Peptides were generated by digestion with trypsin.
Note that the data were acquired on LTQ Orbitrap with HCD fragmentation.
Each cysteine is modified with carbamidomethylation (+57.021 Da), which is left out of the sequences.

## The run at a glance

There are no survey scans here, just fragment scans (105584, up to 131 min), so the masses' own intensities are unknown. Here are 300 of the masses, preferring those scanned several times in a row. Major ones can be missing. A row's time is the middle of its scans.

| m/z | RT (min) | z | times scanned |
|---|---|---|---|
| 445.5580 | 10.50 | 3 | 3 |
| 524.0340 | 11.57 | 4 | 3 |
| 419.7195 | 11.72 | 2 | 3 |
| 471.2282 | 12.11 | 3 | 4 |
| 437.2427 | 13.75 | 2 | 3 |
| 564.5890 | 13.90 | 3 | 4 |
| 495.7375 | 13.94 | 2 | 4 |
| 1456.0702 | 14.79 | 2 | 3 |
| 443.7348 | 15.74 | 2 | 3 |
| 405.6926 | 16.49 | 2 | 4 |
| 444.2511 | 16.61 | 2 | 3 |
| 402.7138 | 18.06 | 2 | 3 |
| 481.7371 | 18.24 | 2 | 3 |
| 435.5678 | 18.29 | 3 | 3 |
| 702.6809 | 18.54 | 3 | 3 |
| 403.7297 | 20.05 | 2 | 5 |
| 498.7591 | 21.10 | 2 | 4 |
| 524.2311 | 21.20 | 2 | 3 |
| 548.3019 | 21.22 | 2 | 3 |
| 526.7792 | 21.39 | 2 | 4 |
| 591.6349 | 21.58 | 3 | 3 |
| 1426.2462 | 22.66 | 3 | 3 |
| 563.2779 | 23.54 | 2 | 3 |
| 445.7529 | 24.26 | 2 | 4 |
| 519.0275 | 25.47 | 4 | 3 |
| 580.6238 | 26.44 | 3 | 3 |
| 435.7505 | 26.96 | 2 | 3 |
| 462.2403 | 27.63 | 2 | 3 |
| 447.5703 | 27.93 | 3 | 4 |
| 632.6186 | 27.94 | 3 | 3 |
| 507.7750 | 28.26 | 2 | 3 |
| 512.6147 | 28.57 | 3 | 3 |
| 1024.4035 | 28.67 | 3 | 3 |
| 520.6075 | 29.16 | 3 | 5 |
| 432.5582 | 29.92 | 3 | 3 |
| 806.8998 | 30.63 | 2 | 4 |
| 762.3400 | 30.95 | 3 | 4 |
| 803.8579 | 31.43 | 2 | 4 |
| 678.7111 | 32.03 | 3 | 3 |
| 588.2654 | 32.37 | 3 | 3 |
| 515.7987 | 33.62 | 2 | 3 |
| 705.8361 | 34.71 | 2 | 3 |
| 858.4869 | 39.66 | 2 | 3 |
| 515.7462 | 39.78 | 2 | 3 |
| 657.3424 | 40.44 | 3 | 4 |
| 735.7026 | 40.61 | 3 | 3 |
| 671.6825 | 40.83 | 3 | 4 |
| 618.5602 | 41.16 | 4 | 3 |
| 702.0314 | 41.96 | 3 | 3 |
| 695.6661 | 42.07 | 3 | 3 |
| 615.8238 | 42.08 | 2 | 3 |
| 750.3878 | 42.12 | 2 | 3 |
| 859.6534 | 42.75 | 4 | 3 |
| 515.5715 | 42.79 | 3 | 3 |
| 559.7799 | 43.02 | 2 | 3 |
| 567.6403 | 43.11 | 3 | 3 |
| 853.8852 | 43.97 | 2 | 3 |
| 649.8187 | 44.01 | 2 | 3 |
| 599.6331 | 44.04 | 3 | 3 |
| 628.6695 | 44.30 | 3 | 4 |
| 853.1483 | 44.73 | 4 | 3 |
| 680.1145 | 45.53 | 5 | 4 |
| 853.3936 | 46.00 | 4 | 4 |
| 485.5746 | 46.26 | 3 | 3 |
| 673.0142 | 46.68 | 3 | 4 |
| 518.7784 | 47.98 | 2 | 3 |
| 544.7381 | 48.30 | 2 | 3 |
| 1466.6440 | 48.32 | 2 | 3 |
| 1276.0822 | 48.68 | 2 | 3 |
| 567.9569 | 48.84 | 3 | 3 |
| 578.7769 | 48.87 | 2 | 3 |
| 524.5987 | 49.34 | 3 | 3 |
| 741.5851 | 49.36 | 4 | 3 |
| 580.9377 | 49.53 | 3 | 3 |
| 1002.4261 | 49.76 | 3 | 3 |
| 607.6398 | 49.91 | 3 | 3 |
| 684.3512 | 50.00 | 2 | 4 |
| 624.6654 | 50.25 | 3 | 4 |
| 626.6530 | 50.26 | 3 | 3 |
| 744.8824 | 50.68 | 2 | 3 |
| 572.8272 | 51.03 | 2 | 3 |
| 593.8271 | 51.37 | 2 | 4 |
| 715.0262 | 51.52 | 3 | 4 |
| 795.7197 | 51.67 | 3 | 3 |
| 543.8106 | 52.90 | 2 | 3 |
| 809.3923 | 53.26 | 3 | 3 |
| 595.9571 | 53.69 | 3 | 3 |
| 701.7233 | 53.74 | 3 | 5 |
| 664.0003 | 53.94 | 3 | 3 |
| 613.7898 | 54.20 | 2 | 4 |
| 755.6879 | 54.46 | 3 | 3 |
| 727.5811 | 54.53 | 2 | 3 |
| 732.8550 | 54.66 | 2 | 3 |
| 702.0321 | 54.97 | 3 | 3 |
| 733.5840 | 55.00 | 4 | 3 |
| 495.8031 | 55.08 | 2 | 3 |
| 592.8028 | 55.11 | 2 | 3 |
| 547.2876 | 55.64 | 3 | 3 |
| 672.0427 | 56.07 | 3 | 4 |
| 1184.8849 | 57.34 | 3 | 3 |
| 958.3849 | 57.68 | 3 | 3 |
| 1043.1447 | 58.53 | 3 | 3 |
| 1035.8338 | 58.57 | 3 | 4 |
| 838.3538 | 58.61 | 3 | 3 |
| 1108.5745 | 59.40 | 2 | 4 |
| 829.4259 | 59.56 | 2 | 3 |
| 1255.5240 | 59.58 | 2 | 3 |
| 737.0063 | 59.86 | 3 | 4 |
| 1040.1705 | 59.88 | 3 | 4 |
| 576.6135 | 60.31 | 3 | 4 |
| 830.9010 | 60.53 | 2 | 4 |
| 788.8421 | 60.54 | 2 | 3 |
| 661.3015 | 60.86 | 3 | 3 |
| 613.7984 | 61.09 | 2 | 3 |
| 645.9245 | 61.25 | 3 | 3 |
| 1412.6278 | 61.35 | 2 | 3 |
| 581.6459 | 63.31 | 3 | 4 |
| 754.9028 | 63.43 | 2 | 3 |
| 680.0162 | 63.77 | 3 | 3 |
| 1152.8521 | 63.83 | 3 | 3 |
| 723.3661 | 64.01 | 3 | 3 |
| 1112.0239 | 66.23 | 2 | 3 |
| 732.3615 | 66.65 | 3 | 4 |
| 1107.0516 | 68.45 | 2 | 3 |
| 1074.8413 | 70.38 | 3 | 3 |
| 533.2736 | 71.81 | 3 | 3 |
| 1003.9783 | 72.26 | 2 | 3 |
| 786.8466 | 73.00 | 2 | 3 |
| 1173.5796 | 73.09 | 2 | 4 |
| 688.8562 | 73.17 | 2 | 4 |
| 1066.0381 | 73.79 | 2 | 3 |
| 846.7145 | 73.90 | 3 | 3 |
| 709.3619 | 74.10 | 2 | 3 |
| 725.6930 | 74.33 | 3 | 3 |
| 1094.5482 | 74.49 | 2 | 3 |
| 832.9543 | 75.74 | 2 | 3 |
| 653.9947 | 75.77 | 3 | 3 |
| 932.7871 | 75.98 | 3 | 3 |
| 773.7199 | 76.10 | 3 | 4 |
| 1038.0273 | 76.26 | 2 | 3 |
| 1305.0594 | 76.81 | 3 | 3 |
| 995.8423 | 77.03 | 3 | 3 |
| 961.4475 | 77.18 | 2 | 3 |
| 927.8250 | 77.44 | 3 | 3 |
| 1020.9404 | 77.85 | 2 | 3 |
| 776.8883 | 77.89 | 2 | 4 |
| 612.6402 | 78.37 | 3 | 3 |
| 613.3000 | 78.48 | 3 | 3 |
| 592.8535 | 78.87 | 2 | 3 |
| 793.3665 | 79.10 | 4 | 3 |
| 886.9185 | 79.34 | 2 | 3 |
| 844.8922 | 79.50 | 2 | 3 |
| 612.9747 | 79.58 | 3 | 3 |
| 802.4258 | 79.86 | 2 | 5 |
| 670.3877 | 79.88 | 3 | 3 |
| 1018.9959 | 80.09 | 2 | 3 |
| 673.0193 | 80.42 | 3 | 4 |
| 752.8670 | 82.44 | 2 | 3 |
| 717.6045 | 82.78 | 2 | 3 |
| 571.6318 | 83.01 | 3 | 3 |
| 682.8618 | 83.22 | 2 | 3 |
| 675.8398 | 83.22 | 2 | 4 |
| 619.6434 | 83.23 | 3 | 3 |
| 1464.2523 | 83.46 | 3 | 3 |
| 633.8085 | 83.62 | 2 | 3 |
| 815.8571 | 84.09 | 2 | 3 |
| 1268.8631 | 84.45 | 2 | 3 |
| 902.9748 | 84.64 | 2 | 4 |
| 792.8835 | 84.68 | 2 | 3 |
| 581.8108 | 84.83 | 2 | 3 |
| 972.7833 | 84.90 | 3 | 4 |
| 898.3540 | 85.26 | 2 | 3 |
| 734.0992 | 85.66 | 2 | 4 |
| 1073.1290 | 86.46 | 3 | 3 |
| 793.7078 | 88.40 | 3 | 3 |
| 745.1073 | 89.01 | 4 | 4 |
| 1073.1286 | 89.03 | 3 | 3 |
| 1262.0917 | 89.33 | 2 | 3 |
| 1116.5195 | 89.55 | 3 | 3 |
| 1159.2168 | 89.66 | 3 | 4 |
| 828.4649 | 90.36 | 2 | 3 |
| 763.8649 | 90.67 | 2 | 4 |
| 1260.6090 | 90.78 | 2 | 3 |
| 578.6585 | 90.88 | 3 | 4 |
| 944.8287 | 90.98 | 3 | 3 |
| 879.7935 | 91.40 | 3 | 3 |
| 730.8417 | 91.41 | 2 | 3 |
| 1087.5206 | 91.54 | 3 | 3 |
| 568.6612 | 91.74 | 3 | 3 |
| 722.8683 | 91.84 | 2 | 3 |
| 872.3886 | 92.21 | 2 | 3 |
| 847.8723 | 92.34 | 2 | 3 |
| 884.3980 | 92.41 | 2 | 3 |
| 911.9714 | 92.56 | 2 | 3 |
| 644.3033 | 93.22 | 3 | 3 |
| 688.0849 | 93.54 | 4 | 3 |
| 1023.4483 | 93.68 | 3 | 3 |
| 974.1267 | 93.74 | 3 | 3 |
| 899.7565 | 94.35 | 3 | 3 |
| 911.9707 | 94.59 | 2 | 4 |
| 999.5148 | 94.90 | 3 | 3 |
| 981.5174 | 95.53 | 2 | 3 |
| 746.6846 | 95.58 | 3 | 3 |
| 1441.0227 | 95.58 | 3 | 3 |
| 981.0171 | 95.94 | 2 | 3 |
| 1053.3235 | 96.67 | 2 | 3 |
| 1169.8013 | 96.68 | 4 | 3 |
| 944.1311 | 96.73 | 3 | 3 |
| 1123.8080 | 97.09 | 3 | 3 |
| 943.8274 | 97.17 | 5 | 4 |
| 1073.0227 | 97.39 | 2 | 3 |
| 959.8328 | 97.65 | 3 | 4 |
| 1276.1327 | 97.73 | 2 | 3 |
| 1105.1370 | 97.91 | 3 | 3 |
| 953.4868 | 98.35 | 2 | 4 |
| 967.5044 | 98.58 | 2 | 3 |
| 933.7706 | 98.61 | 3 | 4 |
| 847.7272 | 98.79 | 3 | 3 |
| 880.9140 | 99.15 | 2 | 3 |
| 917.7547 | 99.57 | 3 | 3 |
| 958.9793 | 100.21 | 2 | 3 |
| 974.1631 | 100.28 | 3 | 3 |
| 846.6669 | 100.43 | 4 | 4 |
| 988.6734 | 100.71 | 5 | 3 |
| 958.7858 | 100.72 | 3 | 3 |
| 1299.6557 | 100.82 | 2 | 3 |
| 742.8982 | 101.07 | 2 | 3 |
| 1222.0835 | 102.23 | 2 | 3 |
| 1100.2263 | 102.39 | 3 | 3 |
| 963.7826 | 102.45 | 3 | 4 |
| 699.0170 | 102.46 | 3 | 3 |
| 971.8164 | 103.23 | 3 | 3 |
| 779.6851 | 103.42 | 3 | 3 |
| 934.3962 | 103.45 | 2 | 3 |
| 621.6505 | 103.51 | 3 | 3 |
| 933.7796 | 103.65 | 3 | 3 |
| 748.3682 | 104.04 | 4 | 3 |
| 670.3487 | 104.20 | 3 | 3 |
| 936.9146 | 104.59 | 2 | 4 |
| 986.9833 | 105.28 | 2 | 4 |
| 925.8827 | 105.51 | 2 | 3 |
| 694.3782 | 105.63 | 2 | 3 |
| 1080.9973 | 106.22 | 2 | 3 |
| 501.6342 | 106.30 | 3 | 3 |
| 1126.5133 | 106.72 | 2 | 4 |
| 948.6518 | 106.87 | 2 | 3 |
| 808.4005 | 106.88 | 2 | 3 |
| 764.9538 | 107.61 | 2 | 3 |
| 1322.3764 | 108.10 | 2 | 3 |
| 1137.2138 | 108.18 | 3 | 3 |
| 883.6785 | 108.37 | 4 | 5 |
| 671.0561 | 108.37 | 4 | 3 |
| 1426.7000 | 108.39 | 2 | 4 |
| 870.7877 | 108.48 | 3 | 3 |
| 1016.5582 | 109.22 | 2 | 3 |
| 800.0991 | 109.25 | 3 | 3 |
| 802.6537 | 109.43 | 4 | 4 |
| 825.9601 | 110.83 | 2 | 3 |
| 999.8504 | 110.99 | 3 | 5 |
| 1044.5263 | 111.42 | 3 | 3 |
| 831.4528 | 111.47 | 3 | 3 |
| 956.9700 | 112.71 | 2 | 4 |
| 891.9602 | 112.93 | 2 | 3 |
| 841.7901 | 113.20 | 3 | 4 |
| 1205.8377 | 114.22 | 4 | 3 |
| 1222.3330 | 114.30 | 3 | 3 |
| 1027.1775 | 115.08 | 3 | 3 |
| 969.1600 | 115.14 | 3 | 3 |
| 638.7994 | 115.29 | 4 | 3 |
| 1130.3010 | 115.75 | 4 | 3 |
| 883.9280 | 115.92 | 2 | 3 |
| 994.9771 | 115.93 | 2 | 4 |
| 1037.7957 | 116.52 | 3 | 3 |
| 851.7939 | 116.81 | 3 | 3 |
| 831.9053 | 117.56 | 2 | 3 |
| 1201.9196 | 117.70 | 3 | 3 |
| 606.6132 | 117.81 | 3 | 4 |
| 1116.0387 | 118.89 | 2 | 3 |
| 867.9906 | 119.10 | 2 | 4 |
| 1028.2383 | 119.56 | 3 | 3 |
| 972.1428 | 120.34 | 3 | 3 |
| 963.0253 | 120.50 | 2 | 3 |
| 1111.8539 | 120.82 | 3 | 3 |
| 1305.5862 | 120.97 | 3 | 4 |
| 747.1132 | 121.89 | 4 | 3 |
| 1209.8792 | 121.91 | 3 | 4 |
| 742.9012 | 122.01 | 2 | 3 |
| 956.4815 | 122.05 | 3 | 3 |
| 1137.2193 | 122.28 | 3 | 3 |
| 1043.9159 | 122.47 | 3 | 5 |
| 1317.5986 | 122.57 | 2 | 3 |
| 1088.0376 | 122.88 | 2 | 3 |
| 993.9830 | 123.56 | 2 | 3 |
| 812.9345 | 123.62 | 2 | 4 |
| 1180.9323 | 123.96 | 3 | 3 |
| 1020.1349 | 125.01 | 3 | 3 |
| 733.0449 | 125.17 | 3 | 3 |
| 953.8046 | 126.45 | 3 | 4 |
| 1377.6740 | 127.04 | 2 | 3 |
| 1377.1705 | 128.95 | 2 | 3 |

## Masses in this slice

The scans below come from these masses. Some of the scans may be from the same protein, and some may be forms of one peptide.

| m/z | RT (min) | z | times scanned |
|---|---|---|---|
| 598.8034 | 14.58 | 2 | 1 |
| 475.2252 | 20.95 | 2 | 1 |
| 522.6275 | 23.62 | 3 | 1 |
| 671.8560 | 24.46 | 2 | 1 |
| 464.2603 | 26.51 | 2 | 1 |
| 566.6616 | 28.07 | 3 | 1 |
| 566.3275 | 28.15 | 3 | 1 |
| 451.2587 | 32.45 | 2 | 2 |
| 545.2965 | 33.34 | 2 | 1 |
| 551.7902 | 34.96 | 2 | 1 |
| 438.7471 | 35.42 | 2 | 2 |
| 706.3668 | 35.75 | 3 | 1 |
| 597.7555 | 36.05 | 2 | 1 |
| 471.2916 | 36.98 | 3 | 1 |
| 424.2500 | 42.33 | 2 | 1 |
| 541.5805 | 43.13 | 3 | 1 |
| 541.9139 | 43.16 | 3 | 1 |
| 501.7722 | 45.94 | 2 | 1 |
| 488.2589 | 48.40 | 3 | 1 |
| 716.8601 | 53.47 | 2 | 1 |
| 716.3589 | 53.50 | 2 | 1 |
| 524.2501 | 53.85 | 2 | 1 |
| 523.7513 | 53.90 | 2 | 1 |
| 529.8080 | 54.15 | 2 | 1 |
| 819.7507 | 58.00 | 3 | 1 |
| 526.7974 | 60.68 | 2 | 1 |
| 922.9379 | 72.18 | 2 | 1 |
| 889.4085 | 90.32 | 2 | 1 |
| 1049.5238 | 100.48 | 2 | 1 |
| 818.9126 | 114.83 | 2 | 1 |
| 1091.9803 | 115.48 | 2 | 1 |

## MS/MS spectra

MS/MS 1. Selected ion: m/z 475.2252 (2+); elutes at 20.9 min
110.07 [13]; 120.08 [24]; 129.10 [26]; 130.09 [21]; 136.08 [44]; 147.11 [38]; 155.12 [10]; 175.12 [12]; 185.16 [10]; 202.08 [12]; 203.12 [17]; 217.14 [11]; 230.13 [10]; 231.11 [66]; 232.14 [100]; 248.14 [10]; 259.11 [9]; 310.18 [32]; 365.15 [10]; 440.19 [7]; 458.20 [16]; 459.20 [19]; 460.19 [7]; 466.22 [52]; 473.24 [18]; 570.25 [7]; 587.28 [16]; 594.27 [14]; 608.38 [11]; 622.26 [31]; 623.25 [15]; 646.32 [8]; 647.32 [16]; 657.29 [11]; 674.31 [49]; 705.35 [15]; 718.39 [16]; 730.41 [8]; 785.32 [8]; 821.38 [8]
Marked peaks: 120.08 immonium F, 129.10 y1-H2O, 130.09 y1-NH3, 136.08 immonium Y, 147.11 y1, 202.08 internal-SN, 248.14 a2, 259.11 b2-NH3, 310.18 y2, 365.15 internal-SNY, 459.20 b4-H2O, 466.22 precursor-H2O++, 473.24 y3, 570.25 y4-NH3, 587.28 y4, 622.26 b5-H2O, 657.29 y5-NH3, 674.31 y5, 785.32 b6-H2O, 821.38 y6
Top candidate: QFSNYYK (very strong, 99%)

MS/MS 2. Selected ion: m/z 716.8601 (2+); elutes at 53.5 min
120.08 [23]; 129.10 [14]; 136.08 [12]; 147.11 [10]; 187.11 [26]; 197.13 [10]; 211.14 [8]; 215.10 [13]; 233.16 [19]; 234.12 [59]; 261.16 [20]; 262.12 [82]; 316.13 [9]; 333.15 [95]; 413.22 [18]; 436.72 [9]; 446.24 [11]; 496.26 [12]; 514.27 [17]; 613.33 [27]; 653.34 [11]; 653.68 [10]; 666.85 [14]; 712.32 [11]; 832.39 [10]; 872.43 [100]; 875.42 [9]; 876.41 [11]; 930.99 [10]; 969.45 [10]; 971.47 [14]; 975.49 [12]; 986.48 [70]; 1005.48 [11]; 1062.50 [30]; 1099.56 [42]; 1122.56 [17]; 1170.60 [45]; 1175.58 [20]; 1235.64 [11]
Marked peaks: 120.08 immonium F, 129.10 y1-H2O, 147.11 y1, 234.12 a2, 262.12 b2, 316.13 b3-NH3, 333.15 b3, 436.72 y7++, 446.24 b4, 872.43 y7, 969.45 y8-NH3, 986.48 y8, 1099.56 y9, 1170.60 y10
Top candidate: NFAINPEEEIQK at M+1 (strong, 90%)

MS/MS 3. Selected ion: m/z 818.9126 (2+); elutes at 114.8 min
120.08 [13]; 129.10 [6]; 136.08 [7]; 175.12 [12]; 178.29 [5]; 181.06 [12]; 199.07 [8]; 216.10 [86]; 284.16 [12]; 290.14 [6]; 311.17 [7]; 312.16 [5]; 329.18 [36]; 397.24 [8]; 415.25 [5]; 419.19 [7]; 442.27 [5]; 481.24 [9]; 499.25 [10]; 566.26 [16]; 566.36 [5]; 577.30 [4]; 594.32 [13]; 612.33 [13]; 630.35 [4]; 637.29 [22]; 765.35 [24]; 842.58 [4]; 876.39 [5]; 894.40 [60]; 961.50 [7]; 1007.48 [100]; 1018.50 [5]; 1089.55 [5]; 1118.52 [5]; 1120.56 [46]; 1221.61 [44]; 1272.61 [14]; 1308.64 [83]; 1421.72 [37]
Marked peaks: 120.08 immonium F, 175.12 y1, 199.07 b2-NH3, 216.10 b2, 290.14 y2, 311.17 b3-H2O, 312.16 b3-NH3, 329.18 b3, 415.25 internal-LSTI, 419.19 y3, 499.25 b5-H2O, 566.26 y4, 612.33 b6-H2O, 630.35 b6, 637.29 y5, 765.35 y6, 876.39 y7-H2O, 894.40 y7, 1007.48 y8, 1120.56 y9, 1221.61 y10, 1308.64 y11, 1421.72 y12
Top candidate: SQLSTIIEQAFEN[+0.9840]R (very strong, 99%)

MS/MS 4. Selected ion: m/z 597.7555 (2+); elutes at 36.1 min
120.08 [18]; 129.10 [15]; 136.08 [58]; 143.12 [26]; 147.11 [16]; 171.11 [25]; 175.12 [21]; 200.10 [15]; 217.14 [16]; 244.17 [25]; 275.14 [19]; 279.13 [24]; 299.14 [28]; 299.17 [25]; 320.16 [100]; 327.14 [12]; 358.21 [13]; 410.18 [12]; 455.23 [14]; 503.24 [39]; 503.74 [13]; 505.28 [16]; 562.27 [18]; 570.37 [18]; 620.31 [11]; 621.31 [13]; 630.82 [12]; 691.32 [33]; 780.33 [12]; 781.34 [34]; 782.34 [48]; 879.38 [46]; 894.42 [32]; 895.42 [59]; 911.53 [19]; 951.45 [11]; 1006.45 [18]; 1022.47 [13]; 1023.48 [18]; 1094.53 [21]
Marked peaks: 175.12 y1, 562.27 y4, 691.32 y5, 879.38 y7
Top candidate: EWGMEQCVR (strong, 90%)
Probable second peptide in the scan: VAQLCDFNPK, 2+, precursor 596.30. Ions: 147.11 y1, 171.11 b2, 244.17 y2, 299.17 b3, 358.21 y3, 505.28 y4, 620.31 y5, 780.33 y6

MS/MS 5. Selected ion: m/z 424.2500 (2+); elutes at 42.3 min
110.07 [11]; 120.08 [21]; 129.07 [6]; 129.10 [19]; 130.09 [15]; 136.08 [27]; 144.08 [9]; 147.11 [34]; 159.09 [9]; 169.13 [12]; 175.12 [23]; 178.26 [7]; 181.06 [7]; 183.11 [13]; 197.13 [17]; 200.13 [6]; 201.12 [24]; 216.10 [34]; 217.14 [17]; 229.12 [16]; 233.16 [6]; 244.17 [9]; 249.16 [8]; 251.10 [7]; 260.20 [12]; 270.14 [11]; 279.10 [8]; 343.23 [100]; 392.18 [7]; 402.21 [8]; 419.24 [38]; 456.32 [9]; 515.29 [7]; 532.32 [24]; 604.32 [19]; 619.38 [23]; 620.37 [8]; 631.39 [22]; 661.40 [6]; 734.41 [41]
Marked peaks: 129.10 y1-H2O, 130.09 y1-NH3, 136.08 immonium Y, 147.11 y1, 169.13 internal-PV-CO, 197.13 internal-PV, 201.12 a2, 229.12 b2, 251.10 internal-DY-CO, 279.10 internal-DY, 343.23 y3, 392.18 b3, 456.32 y4, 619.38 y5, 734.41 y6
Top candidate: LDYLPVK (very strong, 99%)

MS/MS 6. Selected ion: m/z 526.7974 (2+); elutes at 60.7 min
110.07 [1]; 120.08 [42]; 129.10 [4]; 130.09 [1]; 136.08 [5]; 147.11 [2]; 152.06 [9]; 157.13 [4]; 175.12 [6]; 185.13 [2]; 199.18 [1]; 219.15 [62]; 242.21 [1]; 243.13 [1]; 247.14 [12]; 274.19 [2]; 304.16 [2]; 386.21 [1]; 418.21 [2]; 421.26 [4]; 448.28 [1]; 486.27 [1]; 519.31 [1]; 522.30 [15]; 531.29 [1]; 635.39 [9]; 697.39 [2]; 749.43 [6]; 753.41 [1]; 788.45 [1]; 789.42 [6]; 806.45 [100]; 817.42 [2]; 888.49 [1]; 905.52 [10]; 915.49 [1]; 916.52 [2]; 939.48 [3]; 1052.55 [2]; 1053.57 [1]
Marked peaks: 120.08 immonium F, 175.12 y1, 219.15 a2, 247.14 b2, 274.19 y2, 304.16 b3, 418.21 b4, 421.26 y3, 522.30 y4, 531.29 b5, 635.39 y5, 749.43 y6, 788.45 y7-H2O, 789.42 y7-NH3, 806.45 y7, 888.49 y8-NH3, 905.52 y8
Top candidate: FVGNLTFVR (very strong, 99%)

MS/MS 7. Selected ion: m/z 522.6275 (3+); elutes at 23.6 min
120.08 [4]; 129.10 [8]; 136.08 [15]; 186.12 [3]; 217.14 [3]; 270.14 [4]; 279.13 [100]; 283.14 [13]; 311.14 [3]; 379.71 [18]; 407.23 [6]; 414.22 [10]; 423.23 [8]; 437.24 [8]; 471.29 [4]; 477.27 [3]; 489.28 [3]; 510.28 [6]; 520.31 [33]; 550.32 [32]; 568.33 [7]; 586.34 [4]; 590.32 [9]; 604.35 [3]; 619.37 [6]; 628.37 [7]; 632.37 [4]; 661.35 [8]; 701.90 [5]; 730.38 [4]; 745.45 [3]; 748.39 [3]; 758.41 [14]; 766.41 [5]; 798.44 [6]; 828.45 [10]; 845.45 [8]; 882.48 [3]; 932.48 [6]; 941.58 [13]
Marked peaks: 120.08 immonium F, 136.08 immonium Y, 283.14 a2, 311.14 b2, 471.29 y8++, 619.37 y11-H2O++, 628.37 y11++, 632.37 y5, 701.90 y12++, 745.45 y6, 941.58 y8
Top candidate: YFEGKPVIETVKR (strong, 90%)
Probable second peptide in the scan: LSSPATLNSR, 2+, precursor 523.29. Ions: 489.28 y4, 590.32 y5, 758.41 y7, 845.45 y8, 932.48 y9

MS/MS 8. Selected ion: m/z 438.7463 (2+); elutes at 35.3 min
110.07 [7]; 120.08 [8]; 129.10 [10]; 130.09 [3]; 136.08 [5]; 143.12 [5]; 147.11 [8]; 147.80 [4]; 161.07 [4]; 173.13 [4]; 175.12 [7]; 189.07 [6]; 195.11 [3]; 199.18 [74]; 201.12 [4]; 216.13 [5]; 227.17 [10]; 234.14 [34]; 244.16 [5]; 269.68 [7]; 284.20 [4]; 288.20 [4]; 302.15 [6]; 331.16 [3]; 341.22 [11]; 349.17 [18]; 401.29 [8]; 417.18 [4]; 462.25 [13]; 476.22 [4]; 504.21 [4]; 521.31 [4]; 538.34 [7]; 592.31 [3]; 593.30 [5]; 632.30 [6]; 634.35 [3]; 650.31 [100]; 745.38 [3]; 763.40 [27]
Marked peaks: 129.10 y1-H2O, 130.09 y1-NH3, 147.11 y1, 161.07 internal-GM-CO, 189.07 internal-GM, 199.18 a2, 216.13 y2-H2O, 227.17 b2, 234.14 y2, 284.20 b3, 302.15 internal-IGM, 331.16 y3-H2O, 349.17 y3, 417.18 internal-GMLD, 462.25 y4, 593.30 y5, 632.30 y6-H2O, 650.31 y6, 763.40 y7
Top candidate: IIGMLDSK (very strong, 99%)

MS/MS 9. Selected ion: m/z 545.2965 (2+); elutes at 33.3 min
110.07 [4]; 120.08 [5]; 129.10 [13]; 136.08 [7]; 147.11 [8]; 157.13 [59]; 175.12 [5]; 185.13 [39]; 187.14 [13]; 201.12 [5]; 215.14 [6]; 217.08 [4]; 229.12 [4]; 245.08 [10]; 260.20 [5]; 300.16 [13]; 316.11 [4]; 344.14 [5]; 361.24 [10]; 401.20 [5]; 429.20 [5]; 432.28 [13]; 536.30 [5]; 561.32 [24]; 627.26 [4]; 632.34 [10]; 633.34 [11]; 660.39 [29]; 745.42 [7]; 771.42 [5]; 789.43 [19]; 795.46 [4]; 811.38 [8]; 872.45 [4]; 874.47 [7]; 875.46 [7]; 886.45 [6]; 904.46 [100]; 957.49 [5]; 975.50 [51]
Marked peaks: 129.10 y1-H2O, 147.11 y1, 260.20 y2, 361.24 y3, 432.28 y4, 561.32 y5, 811.38 b8-H2O, 957.49 y9-H2O, 975.50 y9
Top candidate: LGDEIEATLK at M+1 (weak, 60%) or LGEDIEATLK at M+1 (weak, 40%)
The peaks leave doubt about the order of one residue pair.

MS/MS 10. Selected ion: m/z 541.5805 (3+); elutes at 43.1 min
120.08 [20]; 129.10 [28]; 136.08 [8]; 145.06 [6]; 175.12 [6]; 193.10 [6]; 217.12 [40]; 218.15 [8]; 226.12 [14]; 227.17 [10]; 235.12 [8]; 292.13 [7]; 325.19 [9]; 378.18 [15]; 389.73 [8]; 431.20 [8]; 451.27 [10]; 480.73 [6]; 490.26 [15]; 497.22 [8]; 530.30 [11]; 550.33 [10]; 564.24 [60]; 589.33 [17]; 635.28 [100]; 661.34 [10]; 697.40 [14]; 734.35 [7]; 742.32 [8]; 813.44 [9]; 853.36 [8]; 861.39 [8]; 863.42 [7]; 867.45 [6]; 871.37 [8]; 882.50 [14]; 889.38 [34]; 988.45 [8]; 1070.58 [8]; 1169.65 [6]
Marked peaks: 120.08 immonium F, 129.10 y1-H2O, 145.06 b2, 218.15 y2, 235.12 internal-PH, 378.18 y3, 497.22 internal-PHFD, 564.24 y5, 635.28 y6, 734.35 y7, 742.32 b7, 861.39 a8, 871.37 b8-H2O, 889.38 b8, 988.45 b9
Top candidate: GSTPHFDFVAGECAK (very strong, 99%)

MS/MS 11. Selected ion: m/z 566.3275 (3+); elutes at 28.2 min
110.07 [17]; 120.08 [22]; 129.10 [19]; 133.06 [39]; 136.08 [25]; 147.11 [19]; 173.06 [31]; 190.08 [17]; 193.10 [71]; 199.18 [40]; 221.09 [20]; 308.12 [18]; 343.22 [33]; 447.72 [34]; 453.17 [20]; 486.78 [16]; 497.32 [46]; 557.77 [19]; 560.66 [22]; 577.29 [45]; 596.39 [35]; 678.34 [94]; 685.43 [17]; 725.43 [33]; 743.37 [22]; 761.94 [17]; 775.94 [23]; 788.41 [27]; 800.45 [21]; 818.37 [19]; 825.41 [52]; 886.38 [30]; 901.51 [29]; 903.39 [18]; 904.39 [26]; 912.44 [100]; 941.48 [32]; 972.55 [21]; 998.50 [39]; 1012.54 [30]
Marked peaks: 129.10 y1-H2O, 147.11 y1, 343.22 y6++, 486.78 y9++, 497.32 b5, 560.66 precursor-NH3+++, 596.39 b6, 685.43 y6, 725.43 b7, 761.94 y15-H2O++, 775.94 b15++, 800.45 y7, 901.51 y8, 972.55 y9, 1012.54 b10
Top candidate: RLGAVVEATDLRPTAK (strong, 90%)
Probable second peptide in the scan: GYSFTTTAER, 2+, precursor 566.77. Ions: 221.09 b2, 308.12 b3, 577.29 y5, 678.34 y6, 825.41 y7, 912.44 y8

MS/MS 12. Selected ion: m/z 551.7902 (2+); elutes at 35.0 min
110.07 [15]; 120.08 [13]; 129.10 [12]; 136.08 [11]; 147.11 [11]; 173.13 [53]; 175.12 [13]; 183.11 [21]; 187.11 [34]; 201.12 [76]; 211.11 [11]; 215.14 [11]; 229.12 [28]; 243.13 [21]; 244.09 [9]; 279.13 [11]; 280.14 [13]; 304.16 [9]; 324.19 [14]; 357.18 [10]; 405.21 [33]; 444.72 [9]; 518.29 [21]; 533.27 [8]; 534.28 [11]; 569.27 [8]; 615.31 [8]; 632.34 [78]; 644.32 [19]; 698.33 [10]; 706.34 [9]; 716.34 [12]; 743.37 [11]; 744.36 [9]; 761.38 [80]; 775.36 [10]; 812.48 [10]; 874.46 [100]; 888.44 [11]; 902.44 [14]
Marked peaks: 175.12 y1, 201.12 a2, 211.11 b2-H2O, 215.14 internal-LT, 229.12 b2, 243.13 internal-LE, 244.09 internal-EN, 304.16 y2, 324.19 b3-H2O, 357.18 internal-LEN, 405.21 y3, 518.29 y4, 615.31 y5-NH3, 632.34 y5, 743.37 y6-H2O, 744.36 y6-NH3, 761.38 y6, 874.46 y7
Top candidate: EVLENLTER (very strong, 99%)

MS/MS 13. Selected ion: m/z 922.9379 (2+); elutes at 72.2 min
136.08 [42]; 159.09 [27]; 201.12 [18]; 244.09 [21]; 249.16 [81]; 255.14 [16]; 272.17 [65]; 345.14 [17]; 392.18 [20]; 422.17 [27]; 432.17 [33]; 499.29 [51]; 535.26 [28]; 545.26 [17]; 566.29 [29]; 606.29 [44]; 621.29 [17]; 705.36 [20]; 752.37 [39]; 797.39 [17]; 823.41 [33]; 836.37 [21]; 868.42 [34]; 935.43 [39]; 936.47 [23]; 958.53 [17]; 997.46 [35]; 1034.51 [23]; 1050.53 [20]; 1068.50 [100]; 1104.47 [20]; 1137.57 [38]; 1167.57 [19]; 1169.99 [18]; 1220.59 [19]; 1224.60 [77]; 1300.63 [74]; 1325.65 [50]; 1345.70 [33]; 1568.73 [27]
Marked peaks: 136.08 immonium Y, 244.09 internal-DQ, 249.16 a2, 345.14 internal-DQT, 392.18 b3, 422.17 y3, 535.26 y4, 606.29 y5, 621.29 b5, 705.36 y6, 868.42 y7, 997.46 y8, 1068.50 y9, 1167.57 y10, 1224.60 y11, 1325.65 y12, 1568.73 y14
Top candidate: YIDQTGVAEYVALCN[+0.9840]K (very strong, 99%)

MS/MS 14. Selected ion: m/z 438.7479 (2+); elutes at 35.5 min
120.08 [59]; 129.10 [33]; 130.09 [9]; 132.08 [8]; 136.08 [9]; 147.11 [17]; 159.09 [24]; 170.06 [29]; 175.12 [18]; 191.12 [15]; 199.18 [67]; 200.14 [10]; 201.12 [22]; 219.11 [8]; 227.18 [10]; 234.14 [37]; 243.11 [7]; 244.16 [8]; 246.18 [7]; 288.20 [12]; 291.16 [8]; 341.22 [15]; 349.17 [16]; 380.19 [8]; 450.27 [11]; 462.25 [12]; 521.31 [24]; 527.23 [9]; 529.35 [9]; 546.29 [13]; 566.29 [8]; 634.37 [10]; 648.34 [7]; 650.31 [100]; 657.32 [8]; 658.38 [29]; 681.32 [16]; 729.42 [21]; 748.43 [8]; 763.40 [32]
The same precursor as scan 8 and at about the same time. The peaks in common include scan 8's b2, y1, y2, y3, y4, y6 and y7.
Marked peaks: 129.10 y1-H2O, 130.09 y1-NH3, 147.11 y1, 199.18 a2, 227.18 b2, 234.14 y2, 349.17 y3, 462.25 y4, 650.31 y6, 763.40 y7
Top candidate: IIGMLDSK (very strong, 99%)

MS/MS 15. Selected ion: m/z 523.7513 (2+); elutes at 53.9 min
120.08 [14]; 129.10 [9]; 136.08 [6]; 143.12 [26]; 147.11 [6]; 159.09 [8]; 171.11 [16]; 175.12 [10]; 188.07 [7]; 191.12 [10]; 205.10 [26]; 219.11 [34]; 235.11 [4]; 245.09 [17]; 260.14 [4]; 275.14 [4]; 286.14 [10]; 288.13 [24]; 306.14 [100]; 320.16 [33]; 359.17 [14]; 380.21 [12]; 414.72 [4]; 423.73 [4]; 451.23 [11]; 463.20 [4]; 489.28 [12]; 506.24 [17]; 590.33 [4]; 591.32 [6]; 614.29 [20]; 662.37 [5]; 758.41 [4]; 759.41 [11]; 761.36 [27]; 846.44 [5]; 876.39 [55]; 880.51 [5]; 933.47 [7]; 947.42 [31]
Marked peaks: 120.08 immonium F, 136.08 immonium Y, 143.12 a2, 171.11 b2, 175.12 y1, 286.14 b3, 451.23 y3, 614.29 y4, 761.36 y5, 876.39 y6, 947.42 y7
Top candidate: VADFYFER (very strong, 99%)

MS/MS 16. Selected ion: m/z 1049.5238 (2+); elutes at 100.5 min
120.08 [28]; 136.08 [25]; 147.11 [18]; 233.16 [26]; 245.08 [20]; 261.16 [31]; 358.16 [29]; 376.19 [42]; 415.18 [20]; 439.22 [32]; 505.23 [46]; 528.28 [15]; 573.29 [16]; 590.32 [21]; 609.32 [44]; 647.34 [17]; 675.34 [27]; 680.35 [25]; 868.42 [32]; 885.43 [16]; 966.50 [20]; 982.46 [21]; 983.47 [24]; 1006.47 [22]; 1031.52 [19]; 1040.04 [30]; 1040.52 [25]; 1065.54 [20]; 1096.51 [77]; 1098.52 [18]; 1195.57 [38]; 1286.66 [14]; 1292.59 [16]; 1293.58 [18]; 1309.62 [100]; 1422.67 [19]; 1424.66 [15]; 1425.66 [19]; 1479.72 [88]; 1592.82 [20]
Marked peaks: 120.08 immonium F, 136.08 immonium Y, 147.11 y1, 233.16 a2, 245.08 internal-DE, 261.16 b2, 358.16 internal-DEL, 376.19 b3, 415.18 internal-DELG, 439.22 y3, 505.23 b4, 609.32 y5, 647.34 a6, 675.34 b6, 680.35 y6, 868.42 y8, 885.43 b8-NH3, 982.46 y9, 983.47 y18-H2O++, 1040.52 precursor-NH3++, 1096.51 y10, 1195.57 y11, 1292.59 y12-NH3, 1309.62 y12, 1479.72 y14, 1592.82 y15
Top candidate: LFDELGINVNNGMAGLYEK at M+1 (very strong, 99%)

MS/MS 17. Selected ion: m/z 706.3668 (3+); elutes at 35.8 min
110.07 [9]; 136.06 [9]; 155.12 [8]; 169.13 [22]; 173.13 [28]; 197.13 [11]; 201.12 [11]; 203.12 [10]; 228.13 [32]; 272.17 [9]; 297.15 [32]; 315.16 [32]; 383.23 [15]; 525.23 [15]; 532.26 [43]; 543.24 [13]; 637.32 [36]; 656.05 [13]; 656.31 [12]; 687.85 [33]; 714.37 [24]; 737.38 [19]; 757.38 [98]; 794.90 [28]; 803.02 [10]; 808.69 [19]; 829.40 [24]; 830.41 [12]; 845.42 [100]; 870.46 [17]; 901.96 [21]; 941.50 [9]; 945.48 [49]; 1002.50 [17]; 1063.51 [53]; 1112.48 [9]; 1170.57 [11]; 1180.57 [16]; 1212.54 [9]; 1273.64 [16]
Marked peaks: 110.07 immonium H, 173.13 internal-SI-CO, 201.12 internal-SI, 228.13 b2, 297.15 b3-H2O, 315.16 b3, 532.26 y9++, 637.32 y11++, 687.85 y12++, 714.37 y6, 737.38 y13++, 794.90 y14++, 829.40 y7, 845.42 y15++, 901.96 y16++, 941.50 b9, 945.48 y17++, 1002.50 y18++, 1063.51 y9, 1273.64 y11
Top candidate: INSITDVTPIPHN[+0.9840]GCRPPK (very strong, 98%)

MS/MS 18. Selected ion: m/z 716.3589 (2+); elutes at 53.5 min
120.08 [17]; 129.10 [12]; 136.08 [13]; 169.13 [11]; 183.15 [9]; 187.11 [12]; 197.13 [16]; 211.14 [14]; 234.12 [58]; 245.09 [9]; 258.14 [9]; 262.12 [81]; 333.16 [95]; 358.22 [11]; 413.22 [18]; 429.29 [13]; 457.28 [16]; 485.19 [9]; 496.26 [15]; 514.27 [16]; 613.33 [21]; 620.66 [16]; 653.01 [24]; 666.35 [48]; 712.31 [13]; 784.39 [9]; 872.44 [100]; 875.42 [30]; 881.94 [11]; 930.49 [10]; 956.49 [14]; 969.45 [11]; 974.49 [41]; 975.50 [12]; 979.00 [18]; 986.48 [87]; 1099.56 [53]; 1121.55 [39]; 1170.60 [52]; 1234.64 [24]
Marked peaks: 120.08 immonium F, 129.10 y1-H2O, 234.12 a2, 245.09 b2-NH3, 258.14 y2-NH3, 262.12 b2, 333.16 b3, 485.19 internal-PEEE, 872.44 y7, 969.45 y8-NH3, 986.48 y8, 1099.56 y9, 1170.60 y10
Top candidate: NFAINPEEEIQK (strong, 90%)

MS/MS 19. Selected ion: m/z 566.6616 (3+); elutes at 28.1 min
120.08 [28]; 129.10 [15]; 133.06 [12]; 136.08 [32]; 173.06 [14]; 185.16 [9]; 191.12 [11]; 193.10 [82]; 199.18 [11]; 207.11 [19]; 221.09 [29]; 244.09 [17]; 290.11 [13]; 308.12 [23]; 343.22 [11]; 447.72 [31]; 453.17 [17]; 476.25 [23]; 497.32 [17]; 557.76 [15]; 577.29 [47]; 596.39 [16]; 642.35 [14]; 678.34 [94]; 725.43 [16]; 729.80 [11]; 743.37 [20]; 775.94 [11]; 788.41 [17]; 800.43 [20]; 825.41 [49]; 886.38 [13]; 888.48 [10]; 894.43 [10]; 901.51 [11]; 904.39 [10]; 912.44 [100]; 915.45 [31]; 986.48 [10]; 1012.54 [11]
Marked peaks: 129.10 y1-H2O, 191.12 b4-NH3++, 343.22 y6++, 497.32 b5, 596.39 b6, 725.43 b7, 775.94 b15++, 901.51 y8, 1012.54 b10
Top candidate: RLGAVVEATDLRPTAK at M+1 (strong, 90%)

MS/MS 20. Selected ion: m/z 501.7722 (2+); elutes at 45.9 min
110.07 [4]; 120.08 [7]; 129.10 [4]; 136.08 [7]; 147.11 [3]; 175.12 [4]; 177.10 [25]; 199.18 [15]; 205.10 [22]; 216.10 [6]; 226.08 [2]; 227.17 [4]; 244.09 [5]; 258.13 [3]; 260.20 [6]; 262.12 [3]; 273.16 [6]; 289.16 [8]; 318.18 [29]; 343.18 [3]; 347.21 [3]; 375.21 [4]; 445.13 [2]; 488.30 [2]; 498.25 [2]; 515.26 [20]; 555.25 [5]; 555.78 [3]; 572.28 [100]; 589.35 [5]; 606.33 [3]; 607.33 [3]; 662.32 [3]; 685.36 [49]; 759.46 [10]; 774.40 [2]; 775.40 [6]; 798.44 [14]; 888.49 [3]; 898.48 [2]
Marked peaks: 120.08 immonium F, 175.12 y1, 177.10 a2, 199.18 internal-LI-CO, 205.10 b2, 216.10 internal-EN-CO, 226.08 internal-EN-H2O, 227.17 internal-LI, 244.09 internal-EN, 258.13 y4++, 289.16 y2, 318.18 b3, 343.18 y6++, 515.26 y4, 555.25 y5-NH3, 572.28 y5, 685.36 y6, 798.44 y7
Top candidate: GFLIGPENR (very strong, 99%)

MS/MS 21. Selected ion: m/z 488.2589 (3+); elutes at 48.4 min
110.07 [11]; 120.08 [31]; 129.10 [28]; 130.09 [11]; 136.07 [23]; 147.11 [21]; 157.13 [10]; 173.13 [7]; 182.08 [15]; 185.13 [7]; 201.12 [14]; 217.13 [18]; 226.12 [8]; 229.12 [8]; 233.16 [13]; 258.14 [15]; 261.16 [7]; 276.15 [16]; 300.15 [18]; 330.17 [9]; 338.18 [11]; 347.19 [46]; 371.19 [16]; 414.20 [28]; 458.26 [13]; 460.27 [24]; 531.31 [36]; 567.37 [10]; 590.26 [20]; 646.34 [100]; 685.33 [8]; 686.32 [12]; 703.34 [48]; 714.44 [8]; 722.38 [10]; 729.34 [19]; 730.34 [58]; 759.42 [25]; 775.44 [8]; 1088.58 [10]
Marked peaks: 129.10 y1-H2O, 130.09 y1-NH3, 147.11 y1, 157.13 internal-AI-CO, 185.13 internal-AI, 201.12 internal-ID-CO, 229.12 internal-ID, 258.14 y2-H2O, 276.15 y2, 300.15 internal-IDA, 330.17 y3-NH3, 347.19 y3, 371.19 internal-DAIA, 458.26 internal-KSEL, 460.27 y4, 531.31 y5, 590.26 b5, 646.34 y6, 685.33 b6-H2O, 703.34 b6, 759.42 y7, 1088.58 y10
Top candidate: MNKSELIDAIAEK at M+1 (very strong, 99%)

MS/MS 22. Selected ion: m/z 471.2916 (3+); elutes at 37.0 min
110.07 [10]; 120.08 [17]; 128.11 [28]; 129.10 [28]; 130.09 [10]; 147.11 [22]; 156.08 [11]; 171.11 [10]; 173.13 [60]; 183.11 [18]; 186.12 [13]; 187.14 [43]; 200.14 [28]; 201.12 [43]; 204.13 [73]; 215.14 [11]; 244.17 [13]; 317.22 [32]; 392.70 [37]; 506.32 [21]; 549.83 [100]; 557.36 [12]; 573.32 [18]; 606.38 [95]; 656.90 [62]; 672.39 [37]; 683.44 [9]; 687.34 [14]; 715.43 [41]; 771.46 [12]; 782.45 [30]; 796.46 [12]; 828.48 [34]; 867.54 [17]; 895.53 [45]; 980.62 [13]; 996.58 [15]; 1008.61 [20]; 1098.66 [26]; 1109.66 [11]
Marked peaks: 129.10 y1-H2O, 130.09 y1-NH3, 147.11 y1, 171.11 internal-GI, 173.13 a2, 183.11 b2-H2O, 186.12 y2-H2O, 187.14 internal-TI-CO, 201.12 b2, 204.13 y2, 215.14 internal-TI, 317.22 y3, 506.32 y10++, 549.83 y11++, 573.32 b6, 606.38 y12++, 656.90 y13++, 996.58 b10, 1098.66 y11
Top candidate: VTISTARPGIVIGK (very strong, 99%)

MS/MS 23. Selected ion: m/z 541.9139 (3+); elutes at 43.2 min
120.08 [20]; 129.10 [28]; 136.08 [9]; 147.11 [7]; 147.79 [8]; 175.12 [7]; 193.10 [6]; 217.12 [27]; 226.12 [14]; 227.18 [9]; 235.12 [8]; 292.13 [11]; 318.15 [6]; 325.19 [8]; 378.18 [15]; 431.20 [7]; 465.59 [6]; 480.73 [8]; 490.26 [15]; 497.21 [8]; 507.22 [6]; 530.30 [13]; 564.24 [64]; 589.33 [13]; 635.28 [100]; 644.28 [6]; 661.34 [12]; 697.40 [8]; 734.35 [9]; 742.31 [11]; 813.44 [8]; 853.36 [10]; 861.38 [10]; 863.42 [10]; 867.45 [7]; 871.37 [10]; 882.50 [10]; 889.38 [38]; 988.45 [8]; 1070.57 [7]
Marked peaks: 120.08 immonium F, 129.10 y1-H2O, 147.11 y1, 235.12 internal-PH, 318.15 y6++, 378.18 y3, 497.21 internal-PHFD, 507.22 y4, 564.24 y5, 635.28 y6, 644.28 internal-PHFDF, 734.35 y7, 742.31 b7, 861.38 a8, 871.37 b8-H2O, 889.38 b8, 988.45 b9
Top candidate: GSTPHFDFVAGECAK at M+1 (very strong, 99%)

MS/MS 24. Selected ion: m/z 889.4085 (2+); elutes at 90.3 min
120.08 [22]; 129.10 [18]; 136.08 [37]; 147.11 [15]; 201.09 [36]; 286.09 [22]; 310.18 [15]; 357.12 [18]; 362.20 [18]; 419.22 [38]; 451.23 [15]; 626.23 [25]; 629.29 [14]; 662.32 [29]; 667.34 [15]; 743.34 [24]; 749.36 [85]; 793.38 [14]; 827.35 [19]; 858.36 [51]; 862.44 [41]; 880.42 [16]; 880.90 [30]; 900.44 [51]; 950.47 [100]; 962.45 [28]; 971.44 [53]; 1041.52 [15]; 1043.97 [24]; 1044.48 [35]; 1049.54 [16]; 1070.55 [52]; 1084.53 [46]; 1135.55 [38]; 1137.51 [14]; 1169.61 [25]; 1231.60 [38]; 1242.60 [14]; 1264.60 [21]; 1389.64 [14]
Marked peaks: 120.08 immonium F, 129.10 y1-H2O, 136.08 immonium Y, 147.11 y1, 201.09 b2, 310.18 y2, 629.29 y5, 743.34 y6, 858.36 y7, 971.44 y8, 1084.53 y9, 1231.60 y10
Top candidate: AEMSQFLIDNGFDYK (very strong, 99%)

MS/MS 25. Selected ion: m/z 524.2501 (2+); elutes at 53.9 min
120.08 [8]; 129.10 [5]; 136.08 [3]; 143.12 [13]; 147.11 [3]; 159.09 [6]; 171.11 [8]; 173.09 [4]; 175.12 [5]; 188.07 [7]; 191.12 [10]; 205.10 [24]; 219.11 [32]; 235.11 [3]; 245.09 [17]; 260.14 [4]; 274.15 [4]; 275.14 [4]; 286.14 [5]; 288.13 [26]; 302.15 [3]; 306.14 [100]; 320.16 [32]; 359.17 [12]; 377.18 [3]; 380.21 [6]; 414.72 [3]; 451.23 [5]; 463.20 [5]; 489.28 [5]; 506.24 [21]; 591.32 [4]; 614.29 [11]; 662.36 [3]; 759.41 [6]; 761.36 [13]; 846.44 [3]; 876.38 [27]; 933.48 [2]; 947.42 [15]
Marked peaks: 120.08 immonium F, 136.08 immonium Y, 143.12 a2, 171.11 b2, 175.12 y1, 286.14 b3, 451.23 y3, 614.29 y4, 761.36 y5, 876.38 y6, 947.42 y7
Top candidate: VADFYFER at M+1 (very strong, 99%)

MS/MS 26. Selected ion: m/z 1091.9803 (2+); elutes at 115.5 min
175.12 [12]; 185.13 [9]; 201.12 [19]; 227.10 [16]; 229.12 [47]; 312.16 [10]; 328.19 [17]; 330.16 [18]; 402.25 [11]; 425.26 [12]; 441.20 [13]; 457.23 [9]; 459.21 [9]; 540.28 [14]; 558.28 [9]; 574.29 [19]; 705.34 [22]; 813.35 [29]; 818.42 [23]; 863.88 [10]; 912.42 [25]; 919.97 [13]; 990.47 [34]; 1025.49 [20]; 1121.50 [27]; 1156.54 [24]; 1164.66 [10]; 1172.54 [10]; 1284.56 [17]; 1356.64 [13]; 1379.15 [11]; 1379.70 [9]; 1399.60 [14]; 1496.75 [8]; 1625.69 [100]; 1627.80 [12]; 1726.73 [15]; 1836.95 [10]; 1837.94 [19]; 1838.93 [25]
Marked peaks: 175.12 y1, 201.12 a2, 227.10 internal-PE, 229.12 b2, 312.16 internal-VET-H2O, 328.19 b3, 330.16 internal-VET, 402.25 y3, 457.23 b4, 459.21 internal-EVET, 558.28 b5, 574.29 y5, 705.34 y6, 813.35 y14++, 818.42 y7, 863.88 y15++, 990.47 y9, 1121.50 y10, 1284.56 y11, 1399.60 y12, 1625.69 y14, 1726.73 y15
Top candidate: VEVETPEDYMGDIMGDLNR (very strong, 99%)

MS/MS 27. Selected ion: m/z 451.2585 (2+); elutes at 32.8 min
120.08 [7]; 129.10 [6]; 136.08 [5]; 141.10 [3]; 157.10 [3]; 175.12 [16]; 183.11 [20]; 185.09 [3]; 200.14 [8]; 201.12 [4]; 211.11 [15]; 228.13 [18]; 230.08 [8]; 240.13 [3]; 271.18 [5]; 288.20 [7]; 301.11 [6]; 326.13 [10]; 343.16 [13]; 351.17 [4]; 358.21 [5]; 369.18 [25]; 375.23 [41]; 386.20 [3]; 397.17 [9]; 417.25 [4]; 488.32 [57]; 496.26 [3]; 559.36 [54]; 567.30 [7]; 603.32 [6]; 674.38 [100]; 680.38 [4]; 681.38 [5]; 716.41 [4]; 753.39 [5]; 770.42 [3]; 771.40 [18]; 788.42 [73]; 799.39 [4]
Marked peaks: 175.12 y1, 183.11 internal-LS-H2O, 200.14 a2, 201.12 internal-LS, 211.11 b2-NH3, 228.13 b2, 230.08 internal-ND, 271.18 y2-NH3, 288.20 y2, 301.11 internal-NDA, 326.13 b3-NH3, 343.16 b3, 358.21 y3-NH3, 375.23 y3, 386.20 y7-NH3++, 397.17 b4-NH3, 488.32 y4, 559.36 y5, 674.38 y6, 770.42 y7-H2O, 771.40 y7-NH3, 788.42 y7
Top candidate: LNDALSLR (very strong, 98%)

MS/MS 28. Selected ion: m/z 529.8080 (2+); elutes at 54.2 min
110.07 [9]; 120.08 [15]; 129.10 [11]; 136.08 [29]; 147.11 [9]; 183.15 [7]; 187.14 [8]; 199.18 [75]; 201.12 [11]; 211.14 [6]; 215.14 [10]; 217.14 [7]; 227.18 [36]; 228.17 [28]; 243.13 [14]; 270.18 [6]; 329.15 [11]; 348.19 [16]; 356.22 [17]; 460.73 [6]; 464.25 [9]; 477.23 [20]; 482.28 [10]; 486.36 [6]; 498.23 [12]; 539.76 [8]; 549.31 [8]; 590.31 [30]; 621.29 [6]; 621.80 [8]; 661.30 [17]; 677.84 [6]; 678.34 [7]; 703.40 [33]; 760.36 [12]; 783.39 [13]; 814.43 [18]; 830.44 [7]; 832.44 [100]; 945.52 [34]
Marked peaks: 129.10 y1-H2O, 147.11 y1, 199.18 a2, 215.14 internal-LE-CO, 227.18 b2, 243.13 internal-LE, 348.19 y3, 356.22 b3, 477.23 y4, 590.31 y5, 703.40 y6, 814.43 y7-H2O, 832.44 y7, 945.52 y8
Top candidate: ILELLENSK (very strong, 99%)

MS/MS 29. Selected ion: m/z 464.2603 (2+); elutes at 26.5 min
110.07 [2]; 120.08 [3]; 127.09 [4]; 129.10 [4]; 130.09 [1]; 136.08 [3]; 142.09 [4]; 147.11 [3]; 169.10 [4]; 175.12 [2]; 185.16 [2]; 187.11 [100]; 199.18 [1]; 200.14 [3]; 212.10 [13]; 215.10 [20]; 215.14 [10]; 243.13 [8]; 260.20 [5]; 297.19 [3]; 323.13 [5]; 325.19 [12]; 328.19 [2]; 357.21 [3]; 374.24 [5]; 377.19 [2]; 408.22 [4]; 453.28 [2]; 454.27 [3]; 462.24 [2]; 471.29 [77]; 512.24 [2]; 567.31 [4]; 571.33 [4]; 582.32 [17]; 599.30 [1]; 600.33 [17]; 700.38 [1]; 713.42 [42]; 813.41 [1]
Marked peaks: 129.10 y1-H2O, 130.09 y1-NH3, 147.11 y1, 187.11 a2, 212.10 internal-PN, 215.10 b2, 215.14 internal-IE-CO, 243.13 internal-IE, 260.20 y2, 325.19 internal-PNI, 328.19 b3, 357.21 y6++, 374.24 y3, 453.28 y4-H2O, 454.27 y4-NH3, 471.29 y4, 582.32 y5-H2O, 600.33 y5, 713.42 y6
Top candidate: DVIEPNIK (very strong, 99%)

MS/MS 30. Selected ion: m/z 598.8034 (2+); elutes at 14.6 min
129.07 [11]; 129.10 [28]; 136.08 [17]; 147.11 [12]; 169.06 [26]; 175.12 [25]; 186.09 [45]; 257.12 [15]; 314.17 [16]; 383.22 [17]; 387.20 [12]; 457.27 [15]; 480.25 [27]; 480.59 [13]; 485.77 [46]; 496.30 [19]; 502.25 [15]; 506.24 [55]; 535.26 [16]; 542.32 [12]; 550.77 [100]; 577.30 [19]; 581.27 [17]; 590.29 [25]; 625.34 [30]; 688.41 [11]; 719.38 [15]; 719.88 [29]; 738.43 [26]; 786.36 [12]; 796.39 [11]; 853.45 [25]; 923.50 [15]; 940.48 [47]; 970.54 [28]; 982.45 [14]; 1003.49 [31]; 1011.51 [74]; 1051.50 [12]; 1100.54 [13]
Marked peaks: 169.06 b2-NH3, 175.12 y1, 186.09 b2, 257.12 b3, 383.22 y3, 496.30 y4, 590.29 precursor-NH3++, 625.34 y5, 738.43 y6, 796.39 b8-H2O, 853.45 y7, 940.48 y8, 1011.51 y9
Top candidate: GQASDIEIHAR (very strong, 99%)

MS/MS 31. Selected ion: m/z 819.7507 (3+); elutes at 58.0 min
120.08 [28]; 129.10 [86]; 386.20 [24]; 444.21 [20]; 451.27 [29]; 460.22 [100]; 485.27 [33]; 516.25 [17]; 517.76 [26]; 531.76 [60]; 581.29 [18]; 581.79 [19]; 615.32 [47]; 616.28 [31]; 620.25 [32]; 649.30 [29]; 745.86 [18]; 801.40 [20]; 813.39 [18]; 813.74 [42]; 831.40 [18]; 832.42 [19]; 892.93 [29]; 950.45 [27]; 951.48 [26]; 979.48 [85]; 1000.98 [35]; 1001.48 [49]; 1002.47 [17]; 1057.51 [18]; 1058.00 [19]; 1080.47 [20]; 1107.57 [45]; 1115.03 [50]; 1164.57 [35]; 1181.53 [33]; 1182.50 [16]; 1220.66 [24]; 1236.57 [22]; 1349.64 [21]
Marked peaks: 120.08 immonium F, 451.27 y3, 813.74 precursor-NH3+++, 832.42 b16++, 892.93 y16++, 950.45 y17++, 979.48 y8, 1000.98 y18++, 1001.48 y18++ isotope, 1002.47 b10, 1057.51 y19++, 1107.57 y9, 1115.03 y20++, 1164.57 y21++, 1220.66 y10, 1236.57 b12, 1349.64 b13
Top candidate: KVDITDGGDTSFIKGEQVDYIR at M+1 (very strong, 99%)

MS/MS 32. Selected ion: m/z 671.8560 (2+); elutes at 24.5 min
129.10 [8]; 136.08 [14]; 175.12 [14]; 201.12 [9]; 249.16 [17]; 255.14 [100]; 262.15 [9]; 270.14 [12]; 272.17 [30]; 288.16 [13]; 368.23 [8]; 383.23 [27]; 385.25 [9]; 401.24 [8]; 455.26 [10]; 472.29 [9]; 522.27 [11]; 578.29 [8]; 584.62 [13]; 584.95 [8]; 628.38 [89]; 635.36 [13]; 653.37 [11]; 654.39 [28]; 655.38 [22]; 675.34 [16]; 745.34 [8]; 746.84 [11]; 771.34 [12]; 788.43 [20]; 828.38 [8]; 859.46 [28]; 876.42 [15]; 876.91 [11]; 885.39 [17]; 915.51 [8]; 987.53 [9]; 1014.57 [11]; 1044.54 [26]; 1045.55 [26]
Marked peaks: 175.12 y1, 262.15 y2, 578.29 y11-NH3++, 675.34 y6, 788.43 y7, 859.46 y8, 987.53 y9, 1044.54 y10
Top candidate: IGQGQALNEVASR (very strong, 99%)

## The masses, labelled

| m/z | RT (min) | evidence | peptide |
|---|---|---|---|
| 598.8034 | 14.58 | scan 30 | GQASDIEIHAR |
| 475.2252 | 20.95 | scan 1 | QFSNYYK |
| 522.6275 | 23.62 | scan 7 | YFEGKPVIETVKR |
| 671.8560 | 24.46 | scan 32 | IGQGQALNEVASR |
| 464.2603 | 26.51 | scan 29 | DVIEPNIK |
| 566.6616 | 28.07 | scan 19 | RLGAVVEATDLRPTAK at M+1 |
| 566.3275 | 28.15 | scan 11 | RLGAVVEATDLRPTAK |
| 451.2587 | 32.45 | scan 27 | LNDALSLR |
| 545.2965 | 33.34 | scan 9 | LGDEIEATLK at M+1 (uncertain) |
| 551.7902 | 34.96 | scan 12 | EVLENLTER |
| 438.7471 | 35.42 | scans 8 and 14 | IIGMLDSK |
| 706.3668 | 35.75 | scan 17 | INSITDVTPIPHN[+0.9840]GCRPPK |
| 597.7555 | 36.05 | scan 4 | EWGMEQCVR |
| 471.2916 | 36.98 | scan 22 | VTISTARPGIVIGK |
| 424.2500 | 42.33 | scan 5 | LDYLPVK |
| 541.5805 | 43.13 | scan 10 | GSTPHFDFVAGECAK |
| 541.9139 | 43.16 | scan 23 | GSTPHFDFVAGECAK at M+1 |
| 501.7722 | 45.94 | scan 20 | GFLIGPENR |
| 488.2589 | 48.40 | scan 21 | MNKSELIDAIAEK at M+1 |
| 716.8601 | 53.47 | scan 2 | NFAINPEEEIQK at M+1 |
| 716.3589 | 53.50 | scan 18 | NFAINPEEEIQK |
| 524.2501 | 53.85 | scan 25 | VADFYFER at M+1 |
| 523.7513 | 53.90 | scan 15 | VADFYFER |
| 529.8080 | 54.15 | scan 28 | ILELLENSK |
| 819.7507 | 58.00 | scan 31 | KVDITDGGDTSFIKGEQVDYIR at M+1 |
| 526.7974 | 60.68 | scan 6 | FVGNLTFVR |
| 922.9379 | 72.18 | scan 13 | YIDQTGVAEYVALCN[+0.9840]K |
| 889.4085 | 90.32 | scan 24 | AEMSQFLIDNGFDYK |
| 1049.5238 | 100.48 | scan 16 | LFDELGINVNNGMAGLYEK at M+1 |
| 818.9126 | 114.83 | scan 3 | SQLSTIIEQAFEN[+0.9840]R |
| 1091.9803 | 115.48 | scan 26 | VEVETPEDYMGDIMGDLNR |